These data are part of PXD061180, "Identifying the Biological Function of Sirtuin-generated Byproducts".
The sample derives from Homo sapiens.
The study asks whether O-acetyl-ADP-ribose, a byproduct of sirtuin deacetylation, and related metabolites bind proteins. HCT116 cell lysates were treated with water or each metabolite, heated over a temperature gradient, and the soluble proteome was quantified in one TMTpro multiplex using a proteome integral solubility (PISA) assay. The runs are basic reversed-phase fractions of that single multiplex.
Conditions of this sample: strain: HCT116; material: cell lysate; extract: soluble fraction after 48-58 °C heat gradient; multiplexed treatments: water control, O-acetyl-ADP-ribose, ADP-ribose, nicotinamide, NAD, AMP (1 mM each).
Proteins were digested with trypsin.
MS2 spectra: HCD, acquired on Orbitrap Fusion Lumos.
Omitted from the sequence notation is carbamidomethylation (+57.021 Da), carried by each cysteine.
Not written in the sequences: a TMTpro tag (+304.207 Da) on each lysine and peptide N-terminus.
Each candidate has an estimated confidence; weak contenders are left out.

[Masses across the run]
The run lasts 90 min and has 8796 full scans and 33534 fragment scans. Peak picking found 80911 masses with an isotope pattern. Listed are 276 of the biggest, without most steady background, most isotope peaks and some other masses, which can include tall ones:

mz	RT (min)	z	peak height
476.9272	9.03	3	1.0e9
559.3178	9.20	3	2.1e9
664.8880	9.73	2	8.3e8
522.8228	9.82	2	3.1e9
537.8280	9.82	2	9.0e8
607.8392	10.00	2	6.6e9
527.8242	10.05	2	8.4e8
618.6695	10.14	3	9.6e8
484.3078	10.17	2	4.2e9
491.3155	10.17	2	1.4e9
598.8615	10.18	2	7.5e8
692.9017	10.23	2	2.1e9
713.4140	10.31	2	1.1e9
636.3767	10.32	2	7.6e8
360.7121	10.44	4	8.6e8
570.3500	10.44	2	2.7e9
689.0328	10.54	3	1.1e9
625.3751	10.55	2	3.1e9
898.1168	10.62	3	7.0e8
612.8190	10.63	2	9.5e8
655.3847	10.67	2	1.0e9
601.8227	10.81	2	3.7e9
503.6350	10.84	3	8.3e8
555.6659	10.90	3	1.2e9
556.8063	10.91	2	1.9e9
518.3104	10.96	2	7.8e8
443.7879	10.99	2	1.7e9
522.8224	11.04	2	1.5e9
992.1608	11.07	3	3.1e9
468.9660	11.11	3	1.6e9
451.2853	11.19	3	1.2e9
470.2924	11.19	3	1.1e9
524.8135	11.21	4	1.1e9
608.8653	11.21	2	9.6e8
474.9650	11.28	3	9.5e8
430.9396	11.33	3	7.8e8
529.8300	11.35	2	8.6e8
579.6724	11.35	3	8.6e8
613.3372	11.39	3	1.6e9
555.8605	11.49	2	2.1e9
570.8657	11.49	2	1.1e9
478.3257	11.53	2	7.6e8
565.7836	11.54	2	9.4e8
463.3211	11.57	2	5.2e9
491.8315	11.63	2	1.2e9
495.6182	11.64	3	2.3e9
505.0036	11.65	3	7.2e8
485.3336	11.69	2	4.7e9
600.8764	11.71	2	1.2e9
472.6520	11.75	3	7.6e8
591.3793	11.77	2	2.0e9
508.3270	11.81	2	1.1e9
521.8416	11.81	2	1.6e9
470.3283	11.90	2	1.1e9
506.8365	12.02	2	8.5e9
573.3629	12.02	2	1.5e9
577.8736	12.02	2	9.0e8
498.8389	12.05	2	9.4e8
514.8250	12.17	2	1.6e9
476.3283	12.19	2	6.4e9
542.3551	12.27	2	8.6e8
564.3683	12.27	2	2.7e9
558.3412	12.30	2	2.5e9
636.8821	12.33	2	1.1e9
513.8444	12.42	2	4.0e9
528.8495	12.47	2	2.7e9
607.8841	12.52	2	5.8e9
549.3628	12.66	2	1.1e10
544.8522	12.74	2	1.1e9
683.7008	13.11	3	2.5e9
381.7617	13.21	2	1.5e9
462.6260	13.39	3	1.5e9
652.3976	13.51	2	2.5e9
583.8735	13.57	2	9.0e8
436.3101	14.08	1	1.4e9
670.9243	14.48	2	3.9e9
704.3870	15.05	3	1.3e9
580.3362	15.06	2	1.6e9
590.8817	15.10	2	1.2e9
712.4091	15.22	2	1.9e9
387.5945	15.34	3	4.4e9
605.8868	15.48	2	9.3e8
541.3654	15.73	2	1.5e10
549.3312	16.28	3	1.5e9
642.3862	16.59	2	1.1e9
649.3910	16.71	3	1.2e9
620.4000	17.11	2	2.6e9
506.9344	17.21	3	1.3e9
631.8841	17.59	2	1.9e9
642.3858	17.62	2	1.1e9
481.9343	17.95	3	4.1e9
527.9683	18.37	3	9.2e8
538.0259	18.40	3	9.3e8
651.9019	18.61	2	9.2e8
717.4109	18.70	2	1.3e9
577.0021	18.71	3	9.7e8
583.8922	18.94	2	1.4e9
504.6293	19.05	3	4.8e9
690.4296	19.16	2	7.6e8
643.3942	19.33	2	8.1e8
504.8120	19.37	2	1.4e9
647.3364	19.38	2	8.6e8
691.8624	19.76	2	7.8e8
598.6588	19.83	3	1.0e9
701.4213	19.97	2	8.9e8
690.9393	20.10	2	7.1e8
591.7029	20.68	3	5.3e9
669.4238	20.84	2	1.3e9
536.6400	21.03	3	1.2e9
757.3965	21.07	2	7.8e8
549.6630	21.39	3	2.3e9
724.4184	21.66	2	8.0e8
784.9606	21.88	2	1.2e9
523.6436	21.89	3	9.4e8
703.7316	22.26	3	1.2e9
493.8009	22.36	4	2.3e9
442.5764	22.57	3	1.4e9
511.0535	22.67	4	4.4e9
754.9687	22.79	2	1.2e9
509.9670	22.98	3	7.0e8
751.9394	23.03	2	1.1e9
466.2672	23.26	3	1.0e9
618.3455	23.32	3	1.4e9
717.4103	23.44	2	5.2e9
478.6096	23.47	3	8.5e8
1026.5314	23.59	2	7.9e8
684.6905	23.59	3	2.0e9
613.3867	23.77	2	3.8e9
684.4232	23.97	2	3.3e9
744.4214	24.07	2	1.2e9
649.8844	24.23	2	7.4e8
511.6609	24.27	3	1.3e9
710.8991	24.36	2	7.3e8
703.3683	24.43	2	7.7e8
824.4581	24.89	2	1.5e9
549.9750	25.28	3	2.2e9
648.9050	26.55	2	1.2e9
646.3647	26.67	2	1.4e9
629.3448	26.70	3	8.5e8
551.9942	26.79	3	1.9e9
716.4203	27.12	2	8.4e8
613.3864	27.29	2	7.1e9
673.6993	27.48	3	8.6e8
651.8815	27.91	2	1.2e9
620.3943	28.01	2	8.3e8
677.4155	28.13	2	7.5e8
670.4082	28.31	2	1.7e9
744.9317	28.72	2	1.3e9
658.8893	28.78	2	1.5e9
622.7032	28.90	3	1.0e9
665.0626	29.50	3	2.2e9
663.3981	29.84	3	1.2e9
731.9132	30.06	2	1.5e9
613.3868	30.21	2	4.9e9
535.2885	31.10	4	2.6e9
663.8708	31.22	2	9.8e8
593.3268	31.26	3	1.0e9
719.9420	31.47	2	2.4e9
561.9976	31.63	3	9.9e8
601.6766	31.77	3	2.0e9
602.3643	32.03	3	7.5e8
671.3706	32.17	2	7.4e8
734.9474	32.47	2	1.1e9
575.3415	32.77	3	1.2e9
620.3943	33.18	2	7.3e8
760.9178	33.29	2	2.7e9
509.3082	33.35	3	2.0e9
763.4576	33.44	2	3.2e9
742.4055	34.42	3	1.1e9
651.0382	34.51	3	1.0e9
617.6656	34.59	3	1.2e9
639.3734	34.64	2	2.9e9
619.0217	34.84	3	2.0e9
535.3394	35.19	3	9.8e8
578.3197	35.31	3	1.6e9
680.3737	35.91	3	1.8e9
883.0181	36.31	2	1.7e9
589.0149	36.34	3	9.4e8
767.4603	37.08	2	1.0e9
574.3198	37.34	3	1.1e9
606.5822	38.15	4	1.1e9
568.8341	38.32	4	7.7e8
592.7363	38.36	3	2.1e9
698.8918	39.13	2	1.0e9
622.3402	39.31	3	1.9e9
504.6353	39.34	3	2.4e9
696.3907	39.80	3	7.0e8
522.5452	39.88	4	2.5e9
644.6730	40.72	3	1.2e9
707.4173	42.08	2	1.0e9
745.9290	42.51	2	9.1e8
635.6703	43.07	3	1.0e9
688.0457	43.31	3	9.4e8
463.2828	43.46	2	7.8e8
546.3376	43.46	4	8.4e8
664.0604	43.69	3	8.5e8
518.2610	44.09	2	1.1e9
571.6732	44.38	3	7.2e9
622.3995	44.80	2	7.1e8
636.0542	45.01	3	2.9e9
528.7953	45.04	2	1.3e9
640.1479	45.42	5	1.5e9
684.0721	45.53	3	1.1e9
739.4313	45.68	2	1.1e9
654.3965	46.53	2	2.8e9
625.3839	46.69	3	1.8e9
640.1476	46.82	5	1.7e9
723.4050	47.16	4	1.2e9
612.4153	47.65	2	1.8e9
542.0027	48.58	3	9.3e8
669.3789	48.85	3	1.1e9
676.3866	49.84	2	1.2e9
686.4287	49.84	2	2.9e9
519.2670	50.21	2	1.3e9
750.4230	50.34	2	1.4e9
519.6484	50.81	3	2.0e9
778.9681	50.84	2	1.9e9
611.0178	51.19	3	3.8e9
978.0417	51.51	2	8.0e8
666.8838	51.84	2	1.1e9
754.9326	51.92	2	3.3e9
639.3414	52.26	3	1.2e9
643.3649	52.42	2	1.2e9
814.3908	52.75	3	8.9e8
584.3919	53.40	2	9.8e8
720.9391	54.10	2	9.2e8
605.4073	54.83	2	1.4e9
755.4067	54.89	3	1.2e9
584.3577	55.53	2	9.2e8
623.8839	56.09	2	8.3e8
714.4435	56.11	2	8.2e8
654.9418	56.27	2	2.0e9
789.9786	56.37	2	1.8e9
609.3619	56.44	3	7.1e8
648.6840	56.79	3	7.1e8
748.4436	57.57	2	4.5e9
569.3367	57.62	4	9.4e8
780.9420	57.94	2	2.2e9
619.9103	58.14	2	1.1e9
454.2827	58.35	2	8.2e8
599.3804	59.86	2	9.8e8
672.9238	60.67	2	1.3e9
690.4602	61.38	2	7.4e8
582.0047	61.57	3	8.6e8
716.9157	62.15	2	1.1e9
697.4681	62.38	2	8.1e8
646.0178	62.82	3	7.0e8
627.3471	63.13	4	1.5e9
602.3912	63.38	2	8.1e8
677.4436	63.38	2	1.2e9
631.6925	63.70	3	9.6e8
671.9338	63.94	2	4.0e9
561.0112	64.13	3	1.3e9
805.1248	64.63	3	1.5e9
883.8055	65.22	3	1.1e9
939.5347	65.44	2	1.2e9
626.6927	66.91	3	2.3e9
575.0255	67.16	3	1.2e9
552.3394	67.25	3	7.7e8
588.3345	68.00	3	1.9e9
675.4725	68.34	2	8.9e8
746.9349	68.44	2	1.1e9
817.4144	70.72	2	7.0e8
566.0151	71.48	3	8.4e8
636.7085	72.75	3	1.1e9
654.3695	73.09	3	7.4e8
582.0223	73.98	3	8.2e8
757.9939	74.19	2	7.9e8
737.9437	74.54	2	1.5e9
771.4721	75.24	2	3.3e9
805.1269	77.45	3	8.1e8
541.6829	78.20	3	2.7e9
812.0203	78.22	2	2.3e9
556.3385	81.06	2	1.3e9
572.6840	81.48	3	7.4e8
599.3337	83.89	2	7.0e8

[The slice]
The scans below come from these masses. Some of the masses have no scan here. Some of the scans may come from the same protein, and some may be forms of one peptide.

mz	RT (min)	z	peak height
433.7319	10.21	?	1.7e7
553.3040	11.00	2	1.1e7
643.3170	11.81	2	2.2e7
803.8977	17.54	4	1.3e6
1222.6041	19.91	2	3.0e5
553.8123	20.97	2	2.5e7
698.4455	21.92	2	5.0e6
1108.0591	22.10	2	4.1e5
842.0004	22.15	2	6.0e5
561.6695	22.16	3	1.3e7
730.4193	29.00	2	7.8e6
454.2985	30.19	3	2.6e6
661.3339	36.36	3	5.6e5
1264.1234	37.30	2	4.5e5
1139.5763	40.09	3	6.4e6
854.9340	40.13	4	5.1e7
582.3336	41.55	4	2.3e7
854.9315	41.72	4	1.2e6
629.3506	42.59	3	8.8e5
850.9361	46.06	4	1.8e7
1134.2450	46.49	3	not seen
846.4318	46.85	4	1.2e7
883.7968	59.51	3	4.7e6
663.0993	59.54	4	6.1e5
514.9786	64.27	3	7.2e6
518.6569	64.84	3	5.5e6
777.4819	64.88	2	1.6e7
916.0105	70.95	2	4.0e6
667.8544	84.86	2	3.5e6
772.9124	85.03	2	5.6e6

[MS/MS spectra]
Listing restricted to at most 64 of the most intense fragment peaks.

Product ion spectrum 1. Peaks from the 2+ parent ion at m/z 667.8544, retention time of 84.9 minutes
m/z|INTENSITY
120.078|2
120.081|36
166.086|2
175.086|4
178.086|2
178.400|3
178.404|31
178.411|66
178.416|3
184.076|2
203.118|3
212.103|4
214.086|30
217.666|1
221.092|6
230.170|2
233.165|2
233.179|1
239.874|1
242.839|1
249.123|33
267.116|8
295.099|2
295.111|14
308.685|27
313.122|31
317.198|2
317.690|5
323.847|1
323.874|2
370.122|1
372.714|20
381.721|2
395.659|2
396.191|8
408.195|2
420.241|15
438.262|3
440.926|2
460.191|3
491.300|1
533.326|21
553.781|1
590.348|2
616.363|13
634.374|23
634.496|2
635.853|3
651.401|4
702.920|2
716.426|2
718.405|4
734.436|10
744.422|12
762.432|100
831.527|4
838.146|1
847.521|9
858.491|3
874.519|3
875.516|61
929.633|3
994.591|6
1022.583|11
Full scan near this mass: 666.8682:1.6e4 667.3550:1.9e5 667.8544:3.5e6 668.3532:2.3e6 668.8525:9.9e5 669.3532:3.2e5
First choice: DLTQLFM[Oxidation]F, secure, 99%
What each peak is: b4 (762.432); b5 (875.516); imm F (120.081); y2-CH4SO (249.123); y2 (313.122); b3 (634.374); b2 (533.326); b1 (420.241); y2-H2O (295.111); b3-H2O (616.363); b4-H2O (744.422); b6 (1022.583); a4 (734.436); a5 (847.521); y3-CH4SO (396.191); a6 (994.591); y3 (460.191); precursor-CH4SO++ (635.853); b5-NH3 (858.491); internal LFM[Oxidation] (408.195); y1 (166.086)

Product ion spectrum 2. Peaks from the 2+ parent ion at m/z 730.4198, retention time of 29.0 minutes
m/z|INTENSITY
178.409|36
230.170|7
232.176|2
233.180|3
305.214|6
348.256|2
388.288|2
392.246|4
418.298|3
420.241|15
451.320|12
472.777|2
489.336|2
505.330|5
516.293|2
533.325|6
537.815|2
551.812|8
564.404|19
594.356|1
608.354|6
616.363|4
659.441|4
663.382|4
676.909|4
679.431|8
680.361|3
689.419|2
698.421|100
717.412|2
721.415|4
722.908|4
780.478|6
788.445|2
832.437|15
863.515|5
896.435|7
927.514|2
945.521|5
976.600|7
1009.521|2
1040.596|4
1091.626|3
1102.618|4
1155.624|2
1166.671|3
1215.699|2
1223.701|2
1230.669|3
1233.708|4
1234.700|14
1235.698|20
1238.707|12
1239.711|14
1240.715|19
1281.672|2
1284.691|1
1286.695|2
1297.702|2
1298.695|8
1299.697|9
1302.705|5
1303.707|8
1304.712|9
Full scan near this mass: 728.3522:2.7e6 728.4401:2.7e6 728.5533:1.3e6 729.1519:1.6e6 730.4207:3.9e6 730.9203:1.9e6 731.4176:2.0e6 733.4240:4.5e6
First choice: DLM[Oxidation]TDLK, secure, 99%
What each peak is: precursor-CH4SO++ (698.421); y2 (564.404); b1 (420.241); b5-CH4SO (832.437); y1 (451.320); y3 (679.431); y6-CH4SO (976.600); b5 (896.435); b2 (533.325); y4 (780.478); intact tag (305.214); b6-CH4SO (945.521); y5-CH4SO (863.515); a2 (505.330); precursor-H2O++ (721.415); a1 (392.246); b3-CH4SO (616.363); y6 (1040.596); b3 (680.361); b6 (1009.521); b4-CH4SO (717.412); y5 (927.514)

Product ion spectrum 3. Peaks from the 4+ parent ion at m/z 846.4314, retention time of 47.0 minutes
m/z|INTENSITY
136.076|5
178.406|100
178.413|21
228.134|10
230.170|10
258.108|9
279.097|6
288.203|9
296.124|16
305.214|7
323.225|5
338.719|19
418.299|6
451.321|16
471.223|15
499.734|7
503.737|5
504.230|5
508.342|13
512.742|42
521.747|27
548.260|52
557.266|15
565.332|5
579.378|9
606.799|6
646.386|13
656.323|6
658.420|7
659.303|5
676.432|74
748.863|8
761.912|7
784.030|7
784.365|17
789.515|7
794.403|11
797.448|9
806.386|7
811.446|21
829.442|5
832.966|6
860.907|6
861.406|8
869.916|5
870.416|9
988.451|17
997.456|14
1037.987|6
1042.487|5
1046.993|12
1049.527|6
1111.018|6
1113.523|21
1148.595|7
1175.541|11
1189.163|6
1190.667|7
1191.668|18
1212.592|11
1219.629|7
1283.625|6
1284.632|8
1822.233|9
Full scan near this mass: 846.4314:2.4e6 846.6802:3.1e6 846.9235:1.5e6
First choice: GGPPGQFHDNANGGQN[Ammonia-loss]GTVQEIMIPAGK, outside chance, 30%; else GGPPGQFHDNANGGQ[Ammonia-loss]NGTVQEIMIPAGK, outside chance, 10%
The site of the modification is ambiguous.
What each peak is for the first candidate: y4 (676.432); y4++ (338.719); b18-H2O++ (988.451); y1 (451.321); b18++ (997.456); y2 (508.342); b19++ (1046.993); b21++ (1175.541); b15++ iso1 (870.416); y3 (579.378); y22-NH3++ (1284.632); b12++ (748.863); b15-NH3++ (861.406); intact tag (305.214); y5 (789.515); y4-H2O (658.420); b20++ (1111.018); b19-H2O++ (1037.987); b10++ (656.323); b15-H2O++ (860.907); b15++ (869.916)

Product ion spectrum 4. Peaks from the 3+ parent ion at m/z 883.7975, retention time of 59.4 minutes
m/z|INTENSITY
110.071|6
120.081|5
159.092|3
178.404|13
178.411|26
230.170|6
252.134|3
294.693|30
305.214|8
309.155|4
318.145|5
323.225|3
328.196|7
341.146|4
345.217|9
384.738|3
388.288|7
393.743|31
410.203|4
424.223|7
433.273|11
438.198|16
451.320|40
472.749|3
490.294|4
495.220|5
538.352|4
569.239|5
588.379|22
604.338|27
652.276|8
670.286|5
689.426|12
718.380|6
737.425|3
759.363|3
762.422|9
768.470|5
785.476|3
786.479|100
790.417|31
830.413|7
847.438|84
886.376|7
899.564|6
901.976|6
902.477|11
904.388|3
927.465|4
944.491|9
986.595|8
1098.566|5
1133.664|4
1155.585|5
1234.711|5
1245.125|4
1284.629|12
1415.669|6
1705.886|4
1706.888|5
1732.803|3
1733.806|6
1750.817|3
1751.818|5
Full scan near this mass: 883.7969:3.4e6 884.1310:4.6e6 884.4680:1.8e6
First choice: QGNWGPPGGEMTFSIPTHK, secure, 99%
What each peak is: y4 (786.479); b5 (847.438); y1 (451.320); b4 (790.417); y4++ (393.743); y2++ (294.693); b3 (604.338); y2 (588.379); internal PPGGE (438.198); b10 (1284.629); y3 (689.426); b1 (433.273); y14++ iso1 (902.477); a4 (762.422); b6 (944.491); y3++ (345.217); y6 (986.595); intact tag (305.214); b5-NH3 (830.413); y5 (899.564); imm H (110.071); b11 (1415.669); y14++ (901.976); b14-NH3 (1733.806); b14 iso1 (1751.818); b8 (1098.566); y13 iso1 (1706.888); internal PPGGEM (569.239); y4-H2O (768.470); b9 (1155.585); imm F (120.081); y8 (1234.711); b2 (490.294); internal GPPG (309.155); y7 (1133.664); b6-NH3 (927.465); internal PGGE (341.146); y13 (1705.886); b14 (1750.817); imm W (159.092); y4-H2O++ (384.738); internal GPP (252.134); b14-H2O (1732.803)

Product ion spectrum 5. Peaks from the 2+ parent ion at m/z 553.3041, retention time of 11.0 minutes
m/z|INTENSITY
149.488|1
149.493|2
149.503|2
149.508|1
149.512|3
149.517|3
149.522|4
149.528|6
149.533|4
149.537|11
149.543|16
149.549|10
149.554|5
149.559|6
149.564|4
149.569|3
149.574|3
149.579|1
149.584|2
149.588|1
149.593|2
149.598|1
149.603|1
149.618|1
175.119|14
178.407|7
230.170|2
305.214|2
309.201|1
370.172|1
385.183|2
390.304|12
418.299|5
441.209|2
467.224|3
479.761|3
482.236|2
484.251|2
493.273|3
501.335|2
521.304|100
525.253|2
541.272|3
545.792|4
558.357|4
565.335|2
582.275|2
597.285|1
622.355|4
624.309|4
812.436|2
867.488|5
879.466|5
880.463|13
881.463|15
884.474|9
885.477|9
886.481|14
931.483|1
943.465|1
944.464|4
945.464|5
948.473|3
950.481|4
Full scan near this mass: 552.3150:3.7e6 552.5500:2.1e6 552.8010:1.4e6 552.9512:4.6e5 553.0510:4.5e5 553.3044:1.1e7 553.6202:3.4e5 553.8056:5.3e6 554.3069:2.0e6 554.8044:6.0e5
First choice: IM[Oxidation]GPPDR, uncertain, 50%
What each peak is: precursor-CH4SO++ (521.304); y1 (175.119); a1 (390.304); b1 (418.299); b6-CH4SO (867.488); b3-CH4SO (558.357); b3 (622.355); y6-CH4SO (624.309); y4-NH3 (467.224); y5 (541.272); intact tag (305.214); b2-CH4SO (501.335); y4 (484.251); b2 (565.335); b6 (931.483); y3-NH3 (370.172)

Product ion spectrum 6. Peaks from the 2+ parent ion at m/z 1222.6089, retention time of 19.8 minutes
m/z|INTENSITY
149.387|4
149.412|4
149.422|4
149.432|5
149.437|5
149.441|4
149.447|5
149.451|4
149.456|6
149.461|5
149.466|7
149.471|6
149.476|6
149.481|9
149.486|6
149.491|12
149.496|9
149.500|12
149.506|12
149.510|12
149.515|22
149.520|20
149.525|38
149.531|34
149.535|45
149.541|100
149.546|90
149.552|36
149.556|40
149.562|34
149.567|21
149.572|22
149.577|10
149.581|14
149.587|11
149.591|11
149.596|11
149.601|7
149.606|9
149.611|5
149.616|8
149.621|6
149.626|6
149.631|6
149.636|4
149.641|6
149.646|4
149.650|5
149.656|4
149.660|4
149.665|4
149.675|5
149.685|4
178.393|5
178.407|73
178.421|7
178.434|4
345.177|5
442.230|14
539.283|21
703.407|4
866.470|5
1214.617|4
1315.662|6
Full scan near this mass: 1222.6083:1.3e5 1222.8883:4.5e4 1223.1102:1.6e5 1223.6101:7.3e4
First choice: QQAAYYGQTPGPGGPQPPPTQ, uncertain, 40%
What each peak is: y5 (539.283); y4 (442.230); b9 (1315.662); y3 (345.177); b5 (866.470); b4 (703.407); b8 (1214.617)

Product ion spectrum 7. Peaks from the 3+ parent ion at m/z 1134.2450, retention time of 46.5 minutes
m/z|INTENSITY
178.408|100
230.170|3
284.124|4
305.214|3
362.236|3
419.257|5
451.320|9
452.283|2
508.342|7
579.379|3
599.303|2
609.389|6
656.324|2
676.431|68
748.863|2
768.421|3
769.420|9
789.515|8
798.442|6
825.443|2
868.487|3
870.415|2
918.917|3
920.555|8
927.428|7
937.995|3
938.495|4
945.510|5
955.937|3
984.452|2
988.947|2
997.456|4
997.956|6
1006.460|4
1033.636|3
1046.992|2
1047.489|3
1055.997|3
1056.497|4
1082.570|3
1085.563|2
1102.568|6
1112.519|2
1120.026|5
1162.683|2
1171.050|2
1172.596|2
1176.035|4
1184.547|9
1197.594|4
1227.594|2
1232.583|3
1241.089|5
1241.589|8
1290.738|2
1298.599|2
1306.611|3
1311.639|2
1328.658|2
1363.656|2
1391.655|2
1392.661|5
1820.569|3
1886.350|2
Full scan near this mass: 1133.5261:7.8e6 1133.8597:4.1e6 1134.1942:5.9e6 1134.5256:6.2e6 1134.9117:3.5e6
First choice: GGPPGQFHDNANGGQN[Deamidated]GTVQEIMIPAGK, uncertain, 55%; else GGPPGQFHDNANGGQ[Deamidated]NGTVQEIMIPAGK, outside chance, 20%; else GGPPGQFHDNAN[Deamidated]GGQNGTVQEIMIPAGK, outside chance, 15%
The site of the modification is ambiguous.
What each peak is for the first candidate: y4 (676.431); y1 (451.320); b21++ (1184.547); b22++ iso1 (1241.589); y5 (789.515); y6 (920.555); y2 (508.342); b16++ (927.428); b18-NH3++ (997.956); y19++ (1102.568); b6 (798.442); b20++ (1120.026); b7 (945.510); b22++ (1241.089); b2 (419.257); b19++ iso1 (1056.497); b18-H2O++ (997.456); b18++ (1006.460); b9 (1197.594); b21-NH3++ (1176.035); b23++ (1306.611); y7 (1033.636); b22-NH3++ (1232.583); b17++ (955.937); b19++ (1055.997); b19-NH3++ (1047.489); y3 (579.379); b1 (362.236); b8 (1082.570); intact tag (305.214); b16-NH3++ (918.917); b10 (1311.639); b12++ (748.863); b10++ (656.324); b9++ (599.303); b19-H2O++ (1046.992); y9 (1290.738); y8 (1162.683)

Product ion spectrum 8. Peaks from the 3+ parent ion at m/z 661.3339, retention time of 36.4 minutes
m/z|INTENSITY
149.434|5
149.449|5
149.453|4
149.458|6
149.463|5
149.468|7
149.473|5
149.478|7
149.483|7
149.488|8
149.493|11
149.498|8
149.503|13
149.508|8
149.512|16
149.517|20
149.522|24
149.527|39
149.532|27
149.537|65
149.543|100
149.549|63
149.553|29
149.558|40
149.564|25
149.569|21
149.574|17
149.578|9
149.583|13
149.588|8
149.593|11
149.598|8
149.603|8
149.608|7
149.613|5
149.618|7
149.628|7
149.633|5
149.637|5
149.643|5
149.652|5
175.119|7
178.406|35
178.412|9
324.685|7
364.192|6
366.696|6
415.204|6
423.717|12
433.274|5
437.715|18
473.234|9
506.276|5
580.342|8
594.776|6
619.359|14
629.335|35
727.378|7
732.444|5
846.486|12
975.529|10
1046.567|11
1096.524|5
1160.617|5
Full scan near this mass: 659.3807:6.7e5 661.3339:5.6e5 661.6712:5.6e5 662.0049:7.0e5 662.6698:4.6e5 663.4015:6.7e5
First choice: unassigned

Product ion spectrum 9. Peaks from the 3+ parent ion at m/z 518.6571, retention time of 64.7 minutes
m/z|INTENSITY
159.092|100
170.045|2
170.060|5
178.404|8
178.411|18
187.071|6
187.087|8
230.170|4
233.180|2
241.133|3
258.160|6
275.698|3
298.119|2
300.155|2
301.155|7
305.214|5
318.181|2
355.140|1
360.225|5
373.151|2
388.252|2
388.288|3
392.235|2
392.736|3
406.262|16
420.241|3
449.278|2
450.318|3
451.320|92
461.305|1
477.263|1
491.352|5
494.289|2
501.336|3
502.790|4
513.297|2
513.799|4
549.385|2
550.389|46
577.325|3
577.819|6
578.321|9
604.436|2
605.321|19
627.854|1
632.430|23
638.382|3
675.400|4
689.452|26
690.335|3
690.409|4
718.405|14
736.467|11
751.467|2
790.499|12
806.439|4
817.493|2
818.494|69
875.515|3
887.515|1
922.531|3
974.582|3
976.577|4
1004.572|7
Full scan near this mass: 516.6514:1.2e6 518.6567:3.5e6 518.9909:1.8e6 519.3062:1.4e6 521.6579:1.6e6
First choice: TIIGEWVK, secure, 99%
What each peak is: imm W (159.092); y1 (451.320); b5 (818.494); y2 (550.389); b4 (689.452); b3 (632.430); b1 (406.262); a5 (790.499); y3 (736.467); b6 (1004.572); internal GE (187.071); y3-NH3++ (360.225); intact tag (305.214); a2 (491.352); a6 (976.577); b2-H2O (501.336); y5 (922.531); y2++ (275.698); a3 (604.436); internal IGE (300.155); internal GEW (373.151); internal GEW-H2O (355.140)

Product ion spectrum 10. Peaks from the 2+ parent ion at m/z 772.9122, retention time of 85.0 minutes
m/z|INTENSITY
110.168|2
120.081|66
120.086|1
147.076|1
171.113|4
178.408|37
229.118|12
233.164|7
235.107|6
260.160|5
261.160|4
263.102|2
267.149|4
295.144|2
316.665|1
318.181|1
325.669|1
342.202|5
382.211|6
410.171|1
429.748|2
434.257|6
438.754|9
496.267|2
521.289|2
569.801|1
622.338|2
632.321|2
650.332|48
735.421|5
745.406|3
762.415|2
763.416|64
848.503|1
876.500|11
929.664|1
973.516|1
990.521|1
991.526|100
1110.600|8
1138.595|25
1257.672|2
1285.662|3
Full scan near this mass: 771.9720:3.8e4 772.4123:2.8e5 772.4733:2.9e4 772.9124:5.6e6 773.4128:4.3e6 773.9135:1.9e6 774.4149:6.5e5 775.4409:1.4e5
First choice: ESEIIDFFLGA, secure, 99%
What each peak is: b6 (991.526); imm F (120.081); b4 (763.416); b3 (650.332); b7 (1138.595); internal ID (229.118); b5 (876.500); a7 (1110.600); internal FL-CO (233.164); internal DF-CO (235.107); b1 (434.257); internal IID (342.202); y3 (260.160); a4 (735.421); internal LG (171.113); internal FL (261.160); internal FF-CO (267.149); b4-H2O (745.406); b8 (1285.662); b2 (521.289); internal DF (263.102); a8 (1257.672); internal FF (295.144); b3-H2O (632.321); a3 (622.338); internal FLG (318.181); y2 (147.076); b6-H2O (973.516); a5 (848.503); internal DFF (410.171)

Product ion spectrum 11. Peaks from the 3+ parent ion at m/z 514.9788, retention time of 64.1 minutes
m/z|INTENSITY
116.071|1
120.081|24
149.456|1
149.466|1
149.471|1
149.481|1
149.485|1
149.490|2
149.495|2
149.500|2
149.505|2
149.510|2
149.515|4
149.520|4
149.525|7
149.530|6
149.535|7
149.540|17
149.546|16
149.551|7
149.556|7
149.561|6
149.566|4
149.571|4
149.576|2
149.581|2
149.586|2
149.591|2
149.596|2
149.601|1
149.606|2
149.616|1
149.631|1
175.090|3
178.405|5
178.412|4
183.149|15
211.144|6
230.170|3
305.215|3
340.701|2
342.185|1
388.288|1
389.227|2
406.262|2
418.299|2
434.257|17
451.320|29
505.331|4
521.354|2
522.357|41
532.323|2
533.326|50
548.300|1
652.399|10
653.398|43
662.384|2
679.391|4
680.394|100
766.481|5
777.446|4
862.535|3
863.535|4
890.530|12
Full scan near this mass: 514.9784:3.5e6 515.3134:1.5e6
First choice: EVFPIMAK, secure, 99%
What each peak is: b3 (680.394); b2 (533.326); y3 (653.398); y2 (522.357); y1 (451.320); imm F (120.081); b1 (434.257); internal PI-CO (183.149); b5 (890.530); a3 (652.399); internal PI (211.144); y4 (766.481); a2 (505.331); b4 (777.446); y5 (863.535); a5 (862.535); intact tag (305.215); b3-H2O (662.384); a1 (406.262); internal PIM (342.185)

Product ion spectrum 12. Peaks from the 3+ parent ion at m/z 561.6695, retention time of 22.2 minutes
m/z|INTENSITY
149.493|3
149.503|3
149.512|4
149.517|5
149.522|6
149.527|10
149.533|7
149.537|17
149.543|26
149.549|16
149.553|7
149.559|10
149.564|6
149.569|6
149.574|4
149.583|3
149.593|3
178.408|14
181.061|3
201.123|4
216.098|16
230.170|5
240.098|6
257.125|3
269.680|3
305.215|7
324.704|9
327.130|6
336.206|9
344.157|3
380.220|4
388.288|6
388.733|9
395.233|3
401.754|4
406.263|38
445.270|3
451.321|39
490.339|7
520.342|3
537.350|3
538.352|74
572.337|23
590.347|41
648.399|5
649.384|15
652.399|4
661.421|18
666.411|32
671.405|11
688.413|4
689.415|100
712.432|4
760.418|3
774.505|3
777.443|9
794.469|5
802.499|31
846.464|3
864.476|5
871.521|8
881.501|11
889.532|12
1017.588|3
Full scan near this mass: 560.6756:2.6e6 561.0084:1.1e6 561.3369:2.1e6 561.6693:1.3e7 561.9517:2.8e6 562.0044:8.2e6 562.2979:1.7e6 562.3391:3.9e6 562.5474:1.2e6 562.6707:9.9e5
First choice: TPSVLSQQSK, secure, 99%
What each peak is: b4 (689.415); y2 (538.352); b3 (590.347); y1 (451.321); b1 (406.263); y3 (666.411); b5 (802.499); b3-H2O (572.337); a4 (661.421); internal SQ (216.098); y3-NH3 (649.384); b6 (889.532); b4-H2O (671.405); y5 (881.501); y4-NH3 (777.443); y3-H2O++ (324.704); y4-H2O++ (388.733); b6-H2O (871.521); intact tag (305.215); y3-H2O (648.399); y4 (794.469); y5-NH3 (864.476); internal LS (201.123); internal QQ (257.125); b7 (1017.588); y2-H2O (520.342); y2++ (269.680); internal SQQ (344.157); a5 (774.505)

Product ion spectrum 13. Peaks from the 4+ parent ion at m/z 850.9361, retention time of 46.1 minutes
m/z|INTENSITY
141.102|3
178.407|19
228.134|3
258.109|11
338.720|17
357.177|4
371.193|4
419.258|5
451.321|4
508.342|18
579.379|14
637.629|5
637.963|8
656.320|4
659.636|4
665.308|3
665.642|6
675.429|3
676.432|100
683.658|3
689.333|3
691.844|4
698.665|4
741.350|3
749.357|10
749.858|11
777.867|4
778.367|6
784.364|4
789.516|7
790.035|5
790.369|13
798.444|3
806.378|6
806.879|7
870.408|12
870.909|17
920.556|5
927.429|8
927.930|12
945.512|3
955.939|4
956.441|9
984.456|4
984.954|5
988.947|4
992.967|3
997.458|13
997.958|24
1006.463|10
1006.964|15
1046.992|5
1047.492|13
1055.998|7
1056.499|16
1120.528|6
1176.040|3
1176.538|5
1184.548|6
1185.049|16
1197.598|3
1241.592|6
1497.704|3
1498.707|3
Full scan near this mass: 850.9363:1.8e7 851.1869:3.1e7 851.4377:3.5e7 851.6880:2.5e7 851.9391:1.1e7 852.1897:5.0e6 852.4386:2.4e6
First choice: GGPPGQFHDNAN[Deamidated]GGQNGTVQEIMIPAGK, secure, 98%
What each peak is: y4 (676.432); b18-NH3++ (997.958); y2 (508.342); b15++ iso1 (870.909); y4++ (338.720); b21++ iso1 (1185.049); b19++ iso1 (1056.499); b18++ iso1 (1006.964); y3 (579.379); b19-NH3++ (1047.492); b18-H2O++ (997.458); b15++ (870.408); b16++ iso1 (927.930); internal QE (258.109); b12++ iso1 (749.858); b18++ (1006.463); b12++ (749.357); b16++ (927.429); b19++ (1055.998); b14++ iso1 (806.879); y5 (789.516); b21++ (1184.548); b14++ (806.378); b13++ iso1 (778.367); y6 (920.556); b2 (419.258); b19-H2O++ (1046.992); b21-NH3++ iso1 (1176.538); internal QEI (371.193); b11++ (691.844); b13++ (777.867); b10++ (656.320); y1 (451.321); internal VQE (357.177); b17++ (955.939); b12 iso1 (1498.707); b6 (798.444); internal VQ (228.134); b7 (945.512); b12 (1497.704); b21-NH3++ (1176.040); b9 (1197.598)

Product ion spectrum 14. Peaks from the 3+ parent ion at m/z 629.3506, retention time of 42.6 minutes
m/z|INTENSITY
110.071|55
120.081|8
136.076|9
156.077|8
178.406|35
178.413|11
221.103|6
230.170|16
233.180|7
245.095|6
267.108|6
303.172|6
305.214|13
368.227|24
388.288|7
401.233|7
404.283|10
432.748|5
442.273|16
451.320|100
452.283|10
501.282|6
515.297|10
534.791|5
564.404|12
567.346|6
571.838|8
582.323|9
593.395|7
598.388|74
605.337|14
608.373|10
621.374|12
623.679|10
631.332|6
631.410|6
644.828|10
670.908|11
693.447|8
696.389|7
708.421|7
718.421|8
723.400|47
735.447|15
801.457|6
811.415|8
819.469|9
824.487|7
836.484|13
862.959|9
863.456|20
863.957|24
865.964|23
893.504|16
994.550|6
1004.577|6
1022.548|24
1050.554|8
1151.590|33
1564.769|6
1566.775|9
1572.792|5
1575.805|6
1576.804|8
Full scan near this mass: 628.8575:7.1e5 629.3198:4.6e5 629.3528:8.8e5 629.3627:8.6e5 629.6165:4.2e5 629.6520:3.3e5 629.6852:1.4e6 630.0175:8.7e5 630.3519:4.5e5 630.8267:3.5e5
First choice: no confident match

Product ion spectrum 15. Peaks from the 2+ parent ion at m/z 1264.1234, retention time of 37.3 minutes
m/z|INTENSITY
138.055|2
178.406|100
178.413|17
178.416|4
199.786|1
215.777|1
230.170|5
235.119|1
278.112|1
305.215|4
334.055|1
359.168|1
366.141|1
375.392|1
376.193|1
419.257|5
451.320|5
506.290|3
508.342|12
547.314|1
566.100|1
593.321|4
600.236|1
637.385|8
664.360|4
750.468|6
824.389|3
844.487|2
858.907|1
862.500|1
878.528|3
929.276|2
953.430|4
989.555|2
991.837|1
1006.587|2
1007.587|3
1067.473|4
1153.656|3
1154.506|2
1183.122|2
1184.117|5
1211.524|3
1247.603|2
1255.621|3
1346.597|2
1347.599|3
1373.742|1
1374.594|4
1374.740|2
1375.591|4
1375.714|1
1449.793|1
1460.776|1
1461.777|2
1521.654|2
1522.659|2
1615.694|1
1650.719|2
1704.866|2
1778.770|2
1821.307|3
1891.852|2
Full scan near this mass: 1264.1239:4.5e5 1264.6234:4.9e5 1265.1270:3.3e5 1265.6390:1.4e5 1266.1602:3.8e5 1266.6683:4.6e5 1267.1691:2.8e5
First choice: NSSACENSGYFQQLEGK, secure, 99%
What each peak is: y2 (508.342); y3 (637.385); y4 (750.468); y1 (451.320); b1 (419.257); b10 iso1 (1375.591); b3 (593.321); intact tag (305.215); b6 (953.430); b10 (1374.594); b7 (1067.473); b4 (664.360); b5 (824.389); b9 (1211.524); precursor-NH3++ (1255.621); y6 iso1 (1007.587); b2 (506.290); y7 (1153.656); a10 iso1 (1347.599); y5 (878.528); y9 iso1 (1374.740); y6 (1006.587); b11 iso1 (1522.659); b11 (1521.654); y10 iso1 (1461.777); b8 (1154.506); a10 (1346.597); y6-NH3 (989.555); y9 (1373.742); y10 (1460.776)

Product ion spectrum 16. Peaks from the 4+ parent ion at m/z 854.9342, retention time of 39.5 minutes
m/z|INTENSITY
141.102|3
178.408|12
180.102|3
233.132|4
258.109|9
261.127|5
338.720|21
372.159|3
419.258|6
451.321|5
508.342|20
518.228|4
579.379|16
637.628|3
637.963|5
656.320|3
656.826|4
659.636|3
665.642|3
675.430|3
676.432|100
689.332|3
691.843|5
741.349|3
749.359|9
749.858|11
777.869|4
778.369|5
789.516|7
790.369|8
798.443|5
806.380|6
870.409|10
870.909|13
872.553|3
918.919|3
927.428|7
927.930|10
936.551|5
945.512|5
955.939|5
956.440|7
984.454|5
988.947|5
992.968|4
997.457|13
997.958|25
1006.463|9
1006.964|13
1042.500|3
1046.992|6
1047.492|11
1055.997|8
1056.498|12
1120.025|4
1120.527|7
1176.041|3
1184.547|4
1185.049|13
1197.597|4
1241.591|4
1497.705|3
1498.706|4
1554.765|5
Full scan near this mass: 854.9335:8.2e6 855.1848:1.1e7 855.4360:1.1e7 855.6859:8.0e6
Relative to scan 13, this peptide measures about 15.99 Da heavier. Shared peaks include scan 13's b19++, b21++, y1, y2, y3, y4, y4++ and y5. Moved by the same mass: that scan's y6 to 936.551.
First choice: GGPPGQFHDNAN[Deamidated]GGQNGTVQEIM[Oxidation]IPAGK, secure, 98%
What each peak is: y4 (676.432); b18-NH3++ (997.958); y4++ (338.720); y2 (508.342); y3 (579.379); b18++ iso1 (1006.964); b15++ iso1 (870.909); b18-H2O++ (997.457); b19++ iso1 (1056.498); b19-NH3++ (1047.492); b12++ iso1 (749.858); b15++ (870.409); b16++ iso1 (927.930); b12++ (749.359); internal QE (258.109); b18++ (1006.463); b19++ (1055.997); b20++ iso1 (1120.527); y5 (789.516); b17++ iso1 (956.440); b16++ (927.428); b2 (419.258); b14++ (806.380); b19-H2O++ (1046.992); y1 (451.321); b11++ (691.843); b6 (798.443); b7 (945.512); b13++ iso1 (778.369); y6 (936.551); b17++ (955.939); internal IM[Oxidation] (261.127); b13++ (777.869); internal IM[Oxidation]-CO (233.132); b21++ (1184.547); b10++ iso1 (656.826); b20++ (1120.025); b12 iso1 (1498.706); b9 (1197.597); internal QEIM[Oxidation] (518.228); y6-CH4SO (872.553); b10++ (656.320); b21-NH3++ (1176.041); b12 (1497.705); b16-NH3++ (918.919)

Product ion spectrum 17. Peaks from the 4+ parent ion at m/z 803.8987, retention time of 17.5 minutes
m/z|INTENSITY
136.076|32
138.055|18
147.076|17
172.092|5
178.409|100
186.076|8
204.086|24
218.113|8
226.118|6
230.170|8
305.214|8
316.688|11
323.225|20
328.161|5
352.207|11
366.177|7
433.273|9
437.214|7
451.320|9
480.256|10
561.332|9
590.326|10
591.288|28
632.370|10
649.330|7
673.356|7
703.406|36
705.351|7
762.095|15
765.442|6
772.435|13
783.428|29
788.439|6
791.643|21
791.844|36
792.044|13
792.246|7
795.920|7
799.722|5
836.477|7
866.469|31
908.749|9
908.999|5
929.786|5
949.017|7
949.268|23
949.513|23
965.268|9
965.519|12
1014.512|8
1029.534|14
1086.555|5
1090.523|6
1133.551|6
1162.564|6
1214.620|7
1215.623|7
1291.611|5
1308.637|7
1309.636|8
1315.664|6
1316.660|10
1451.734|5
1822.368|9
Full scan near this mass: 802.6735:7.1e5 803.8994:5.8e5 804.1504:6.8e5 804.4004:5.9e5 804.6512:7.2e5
First choice: QQAAYYGQTPGPGGPQPPPTQQGQQQAQ, probable, 90%
What each peak is: b4 (703.406); imm Y (136.076); b5 (866.469); y1 (147.076); b6 (1029.534); b3 (632.370); b2 (561.332); b1 (433.273); intact tag (305.214); y2 (218.113); b8 iso1 (1215.623); internal PGPGG (366.177); internal PGGPQ (437.214); b8 (1214.620); internal PPPTQQ (649.330); b9 (1315.664); b11-H2O (1451.734); b7 (1086.555); y3-H2O (328.161)

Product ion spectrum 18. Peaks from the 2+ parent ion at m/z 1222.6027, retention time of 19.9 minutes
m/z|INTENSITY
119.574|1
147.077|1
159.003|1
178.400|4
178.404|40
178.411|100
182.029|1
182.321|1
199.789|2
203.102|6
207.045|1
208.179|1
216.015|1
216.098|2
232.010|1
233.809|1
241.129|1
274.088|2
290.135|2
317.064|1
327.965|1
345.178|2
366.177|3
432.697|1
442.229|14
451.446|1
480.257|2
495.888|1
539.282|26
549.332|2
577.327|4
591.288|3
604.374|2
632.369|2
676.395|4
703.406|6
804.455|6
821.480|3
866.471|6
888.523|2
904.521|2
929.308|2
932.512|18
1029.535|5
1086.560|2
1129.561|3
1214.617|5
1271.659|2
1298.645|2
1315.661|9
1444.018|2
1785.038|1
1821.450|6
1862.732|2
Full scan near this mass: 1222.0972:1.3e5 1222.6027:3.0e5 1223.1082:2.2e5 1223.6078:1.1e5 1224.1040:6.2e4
Relative to scan 17, the neutral mass is about 768.37 Da lighter. The peaks in common include scan 17's b3, b4, b5, b6, b7, b8, b9 and y1.
First choice: QQAAYYGQTPGPGGPQPPPTQ, probable, 90%
What each peak is: y5 (539.282); y4 (442.229); b9 (1315.661); b5 (866.471); b4 (703.406); b8 (1214.617); b6 (1029.535); internal PGPGG (366.177); y12 (1129.561); b3 (632.369); y3 (345.178); b7 (1086.560); b9-NH3 (1298.645); a3 (604.374); y1 (147.077)

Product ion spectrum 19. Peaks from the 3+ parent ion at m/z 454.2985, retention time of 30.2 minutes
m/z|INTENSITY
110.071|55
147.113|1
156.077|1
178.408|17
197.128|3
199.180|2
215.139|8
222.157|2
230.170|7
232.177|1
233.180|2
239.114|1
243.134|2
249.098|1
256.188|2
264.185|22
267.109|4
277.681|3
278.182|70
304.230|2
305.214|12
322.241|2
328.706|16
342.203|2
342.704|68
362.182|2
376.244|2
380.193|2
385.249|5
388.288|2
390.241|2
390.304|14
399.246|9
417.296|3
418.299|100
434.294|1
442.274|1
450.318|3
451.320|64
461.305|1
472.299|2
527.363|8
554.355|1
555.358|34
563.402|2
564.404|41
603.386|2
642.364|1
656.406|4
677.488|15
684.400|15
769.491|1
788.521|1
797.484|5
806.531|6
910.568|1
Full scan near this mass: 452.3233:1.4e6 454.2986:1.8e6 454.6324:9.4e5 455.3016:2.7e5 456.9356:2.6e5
First choice: not identified

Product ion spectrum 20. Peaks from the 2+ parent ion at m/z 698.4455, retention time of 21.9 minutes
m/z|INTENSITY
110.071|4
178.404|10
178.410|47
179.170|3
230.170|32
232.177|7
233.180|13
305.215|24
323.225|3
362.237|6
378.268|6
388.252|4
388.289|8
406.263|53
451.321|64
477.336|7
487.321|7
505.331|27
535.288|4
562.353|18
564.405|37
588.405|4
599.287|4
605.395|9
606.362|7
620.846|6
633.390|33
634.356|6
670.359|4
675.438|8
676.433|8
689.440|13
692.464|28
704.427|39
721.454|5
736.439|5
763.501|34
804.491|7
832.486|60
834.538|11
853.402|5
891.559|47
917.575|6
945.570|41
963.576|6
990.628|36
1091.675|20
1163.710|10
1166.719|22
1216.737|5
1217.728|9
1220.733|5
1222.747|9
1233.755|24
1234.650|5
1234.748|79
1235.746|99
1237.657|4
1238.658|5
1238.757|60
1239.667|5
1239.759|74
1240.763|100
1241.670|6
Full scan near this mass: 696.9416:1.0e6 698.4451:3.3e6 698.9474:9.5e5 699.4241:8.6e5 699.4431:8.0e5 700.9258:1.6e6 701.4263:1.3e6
First choice: TVGAAQLK, probable, 90%
What each peak is: y1 (451.321); b6 (832.486); b1 (406.263); y6 (891.559); b7 (945.570); b5 (704.427); y2 (564.405); y7 (990.628); y4 (763.501); b4 (633.390); y3 (692.464); b2 (505.331); intact tag (305.215); b3 (562.353); precursor-H2O++ (689.440); y5 (834.538); a4 (605.395); y3-NH3 (675.438); a5 (676.433); a6 (804.491); b2-H2O (487.321); a2 (477.336); a7 (917.575); a1 (378.268)

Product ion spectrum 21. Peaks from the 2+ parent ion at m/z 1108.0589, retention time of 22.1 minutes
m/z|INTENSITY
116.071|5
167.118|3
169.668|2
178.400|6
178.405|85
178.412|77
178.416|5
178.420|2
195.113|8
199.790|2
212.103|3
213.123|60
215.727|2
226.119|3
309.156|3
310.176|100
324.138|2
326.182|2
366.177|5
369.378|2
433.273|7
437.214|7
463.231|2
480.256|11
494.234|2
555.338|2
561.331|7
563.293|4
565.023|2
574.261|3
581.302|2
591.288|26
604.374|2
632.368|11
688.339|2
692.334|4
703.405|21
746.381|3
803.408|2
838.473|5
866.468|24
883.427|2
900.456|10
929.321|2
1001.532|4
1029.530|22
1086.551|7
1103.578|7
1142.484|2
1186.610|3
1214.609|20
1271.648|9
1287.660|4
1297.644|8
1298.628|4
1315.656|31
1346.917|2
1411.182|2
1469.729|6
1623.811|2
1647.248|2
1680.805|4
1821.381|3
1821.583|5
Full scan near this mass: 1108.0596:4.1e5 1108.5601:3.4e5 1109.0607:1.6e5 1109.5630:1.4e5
Compared with scan 18, this peptide measures about 229.09 Da lighter. The peaks in common include that scan's b3, b4, b5, b6, b7, b8 and b9. Shifted by that mass: scan 18's y12 to 900.456 (y10 here).
First choice: QQAAYYGQTPGPGGPQPPP, secure, 99%
What each peak is: y3 (310.176); y2 (213.123); b9 (1315.656); b5 (866.468); b6 (1029.530); b4 (703.405); b8 (1214.609); b3 (632.368); y10 (900.456); y2-H2O (195.113); b9-H2O (1297.644); internal PGGPQ (437.214); b2 (561.331); b1 (433.273); b7 (1086.551); b11 (1469.729); internal PGPGG (366.177); a5 (838.473); y1 (116.071); a6 (1001.532); b9-NH3 (1298.628); a9 (1287.660); a8 (1186.610); y8 (746.381); internal GPG (212.103); internal PGPG (309.156); internal PQ (226.119); y9 (803.408); b13 (1623.811); y10-NH3 (883.427); internal PGPGGP (463.231); a3 (604.374)

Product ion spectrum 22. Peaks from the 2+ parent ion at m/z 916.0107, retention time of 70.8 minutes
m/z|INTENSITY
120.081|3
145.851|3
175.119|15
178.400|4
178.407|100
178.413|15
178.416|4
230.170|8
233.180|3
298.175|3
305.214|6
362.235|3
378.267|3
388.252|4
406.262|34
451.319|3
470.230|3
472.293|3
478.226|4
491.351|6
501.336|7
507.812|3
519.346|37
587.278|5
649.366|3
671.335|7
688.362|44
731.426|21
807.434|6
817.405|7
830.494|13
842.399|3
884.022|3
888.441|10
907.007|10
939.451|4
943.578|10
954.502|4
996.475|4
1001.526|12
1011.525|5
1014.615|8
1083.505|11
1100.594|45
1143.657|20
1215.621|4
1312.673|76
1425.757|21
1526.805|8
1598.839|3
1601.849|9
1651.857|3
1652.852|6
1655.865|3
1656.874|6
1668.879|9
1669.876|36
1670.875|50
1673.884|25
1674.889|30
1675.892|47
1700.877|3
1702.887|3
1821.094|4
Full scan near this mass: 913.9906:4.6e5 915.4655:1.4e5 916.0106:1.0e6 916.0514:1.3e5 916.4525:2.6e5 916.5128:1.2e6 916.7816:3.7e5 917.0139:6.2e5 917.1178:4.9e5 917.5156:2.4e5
First choice: TLPDVLAEPLSSER, secure, 99%
What each peak is: y12 (1312.673); y10 (1100.594); y6 (688.362); b2 (519.346); b1 (406.262); b4 (731.426); y13 (1425.757); b8 (1143.657); y1 (175.119); b5 (830.494); y9 (1001.526); y8 (888.441); precursor-H2O++ (907.007); b6 (943.578); b7 (1014.615); y6-NH3 (671.335); y7 (817.405); b2-H2O (501.336); a2 (491.351); intact tag (305.214); y11 (1215.621); y4 (478.226); a1 (378.267); internal PLS (298.175)

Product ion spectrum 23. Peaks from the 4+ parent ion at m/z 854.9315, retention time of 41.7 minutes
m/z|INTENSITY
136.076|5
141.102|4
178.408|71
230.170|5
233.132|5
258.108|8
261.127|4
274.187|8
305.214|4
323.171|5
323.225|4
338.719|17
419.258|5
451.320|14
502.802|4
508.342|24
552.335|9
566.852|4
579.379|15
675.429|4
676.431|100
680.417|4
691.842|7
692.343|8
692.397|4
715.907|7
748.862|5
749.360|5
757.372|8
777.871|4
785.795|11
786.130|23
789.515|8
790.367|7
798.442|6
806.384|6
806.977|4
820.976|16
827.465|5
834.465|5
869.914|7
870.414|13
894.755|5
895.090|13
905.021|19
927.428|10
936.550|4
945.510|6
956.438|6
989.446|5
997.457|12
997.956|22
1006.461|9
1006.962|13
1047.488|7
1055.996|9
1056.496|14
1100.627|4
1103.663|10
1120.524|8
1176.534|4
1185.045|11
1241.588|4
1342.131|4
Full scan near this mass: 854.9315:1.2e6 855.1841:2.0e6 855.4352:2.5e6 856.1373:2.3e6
Same precursor as scan 16, but 2 min later. Recurring here: that scan's b19++, y1, y2, y3, y4, y4++, y5 and y6.
First choice: GGPPGQFHDNAN[Deamidated]GGQNGTVQEIM[Oxidation]IPAGK, favoured, 80%; else GGPPGQFHDNANGGQN[Deamidated]GTVQEIM[Oxidation]IPAGK, outside chance, 10%; else GGPPGQFHDN[Deamidated]ANGGQNGTVQEIM[Oxidation]IPAGK, outside chance, 5%
The site of the modification is ambiguous.
What each peak is for the first candidate: y4 (676.431); y2 (508.342); b18-NH3++ (997.956); y4++ (338.719); y3 (579.379); y1 (451.320); b19++ iso1 (1056.496); b15++ (870.414); b18++ iso1 (1006.962); b18-H2O++ (997.457); b16++ (927.428); b18++ (1006.461); b19++ (1055.996); y5 (789.515); b11++ iso1 (692.343); internal QE (258.108); b19-NH3++ (1047.488); b11++ (691.842); b14++ (806.384); b6 (798.442); b7 (945.510); b12++ (749.360); b2 (419.258); internal IM[Oxidation]-CO (233.132); y6 (936.550); b13++ (777.871); internal IM[Oxidation] (261.127); intact tag (305.214)

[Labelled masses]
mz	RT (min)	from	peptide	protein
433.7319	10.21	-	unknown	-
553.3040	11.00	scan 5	IM[Oxidation]GPPDR (only a guess)	KHSRP, if the peptide is right
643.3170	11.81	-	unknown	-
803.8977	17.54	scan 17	QQAAYYGQTPGPGGPQPPPTQQGQQQAQ	KHSRP
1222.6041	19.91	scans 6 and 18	QQAAYYGQTPGPGGPQPPPTQ	KHSRP
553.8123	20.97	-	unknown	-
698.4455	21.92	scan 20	TVGAAQLK	-
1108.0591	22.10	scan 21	QQAAYYGQTPGPGGPQPPP	KHSRP
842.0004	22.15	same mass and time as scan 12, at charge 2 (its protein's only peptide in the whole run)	TPSVLSQQSK	BLTP3B (rests on one peptide)
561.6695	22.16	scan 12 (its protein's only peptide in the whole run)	TPSVLSQQSK	BLTP3B (rests on one peptide)
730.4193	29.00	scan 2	DLM[Oxidation]TDLK	ANXA6
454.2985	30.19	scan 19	unknown	-
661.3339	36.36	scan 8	unknown	-
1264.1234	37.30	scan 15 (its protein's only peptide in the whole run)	NSSACENSGYFQQLEGK	NT5C3B (rests on one peptide)
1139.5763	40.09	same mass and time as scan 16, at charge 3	GGPPGQFHDNAN[Deamidated]GGQNGTVQEIM[Oxidation]IPAGK	KHSRP
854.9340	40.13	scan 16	GGPPGQFHDNAN[Deamidated]GGQNGTVQEIM[Oxidation]IPAGK	KHSRP
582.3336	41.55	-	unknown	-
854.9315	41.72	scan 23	GGPPGQFHDNAN[Deamidated]GGQNGTVQEIM[Oxidation]IPAGK (site uncertain)	KHSRP
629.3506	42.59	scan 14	unknown	-
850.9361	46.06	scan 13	GGPPGQFHDNAN[Deamidated]GGQNGTVQEIMIPAGK	KHSRP
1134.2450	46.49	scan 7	GGPPGQFHDNANGGQN[Deamidated]GTVQEIMIPAGK (site uncertain)	KHSRP
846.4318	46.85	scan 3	GGPPGQFHDNANGGQN[Ammonia-loss]GTVQEIMIPAGK (only a guess)	KHSRP, if the peptide is right
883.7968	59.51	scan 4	QGNWGPPGGEMTFSIPTHK	KHSRP
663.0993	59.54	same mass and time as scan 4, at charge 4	QGNWGPPGGEMTFSIPTHK	KHSRP
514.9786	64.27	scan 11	EVFPIMAK	GMPPB
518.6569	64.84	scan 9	TIIGEWVK	DPP7
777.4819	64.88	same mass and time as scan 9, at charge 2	TIIGEWVK	DPP7
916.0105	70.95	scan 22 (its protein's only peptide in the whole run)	TLPDVLAEPLSSER	MMADHC (rests on one peptide)
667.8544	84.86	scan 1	DLTQLFM[Oxidation]F	DPP7
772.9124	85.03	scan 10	ESEIIDFFLGA	RPS2

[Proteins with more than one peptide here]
- Scans 1 and 9: 2 peptides of Dipeptidyl peptidase 2 (DPP7, Q9UHL4). These scans cover residues 254-261 and 467-474 of its 492 residues.
- Scans 4, 7, 13, 16, 17, 18, 21 and 23: 5 peptides of Far upstream element-binding protein 2 (KHSRP, Q92945). These scans cover residues 217-244, 417-435 and 684-711 of its 711 residues. Scans 3, 5 and 6 may belong here too.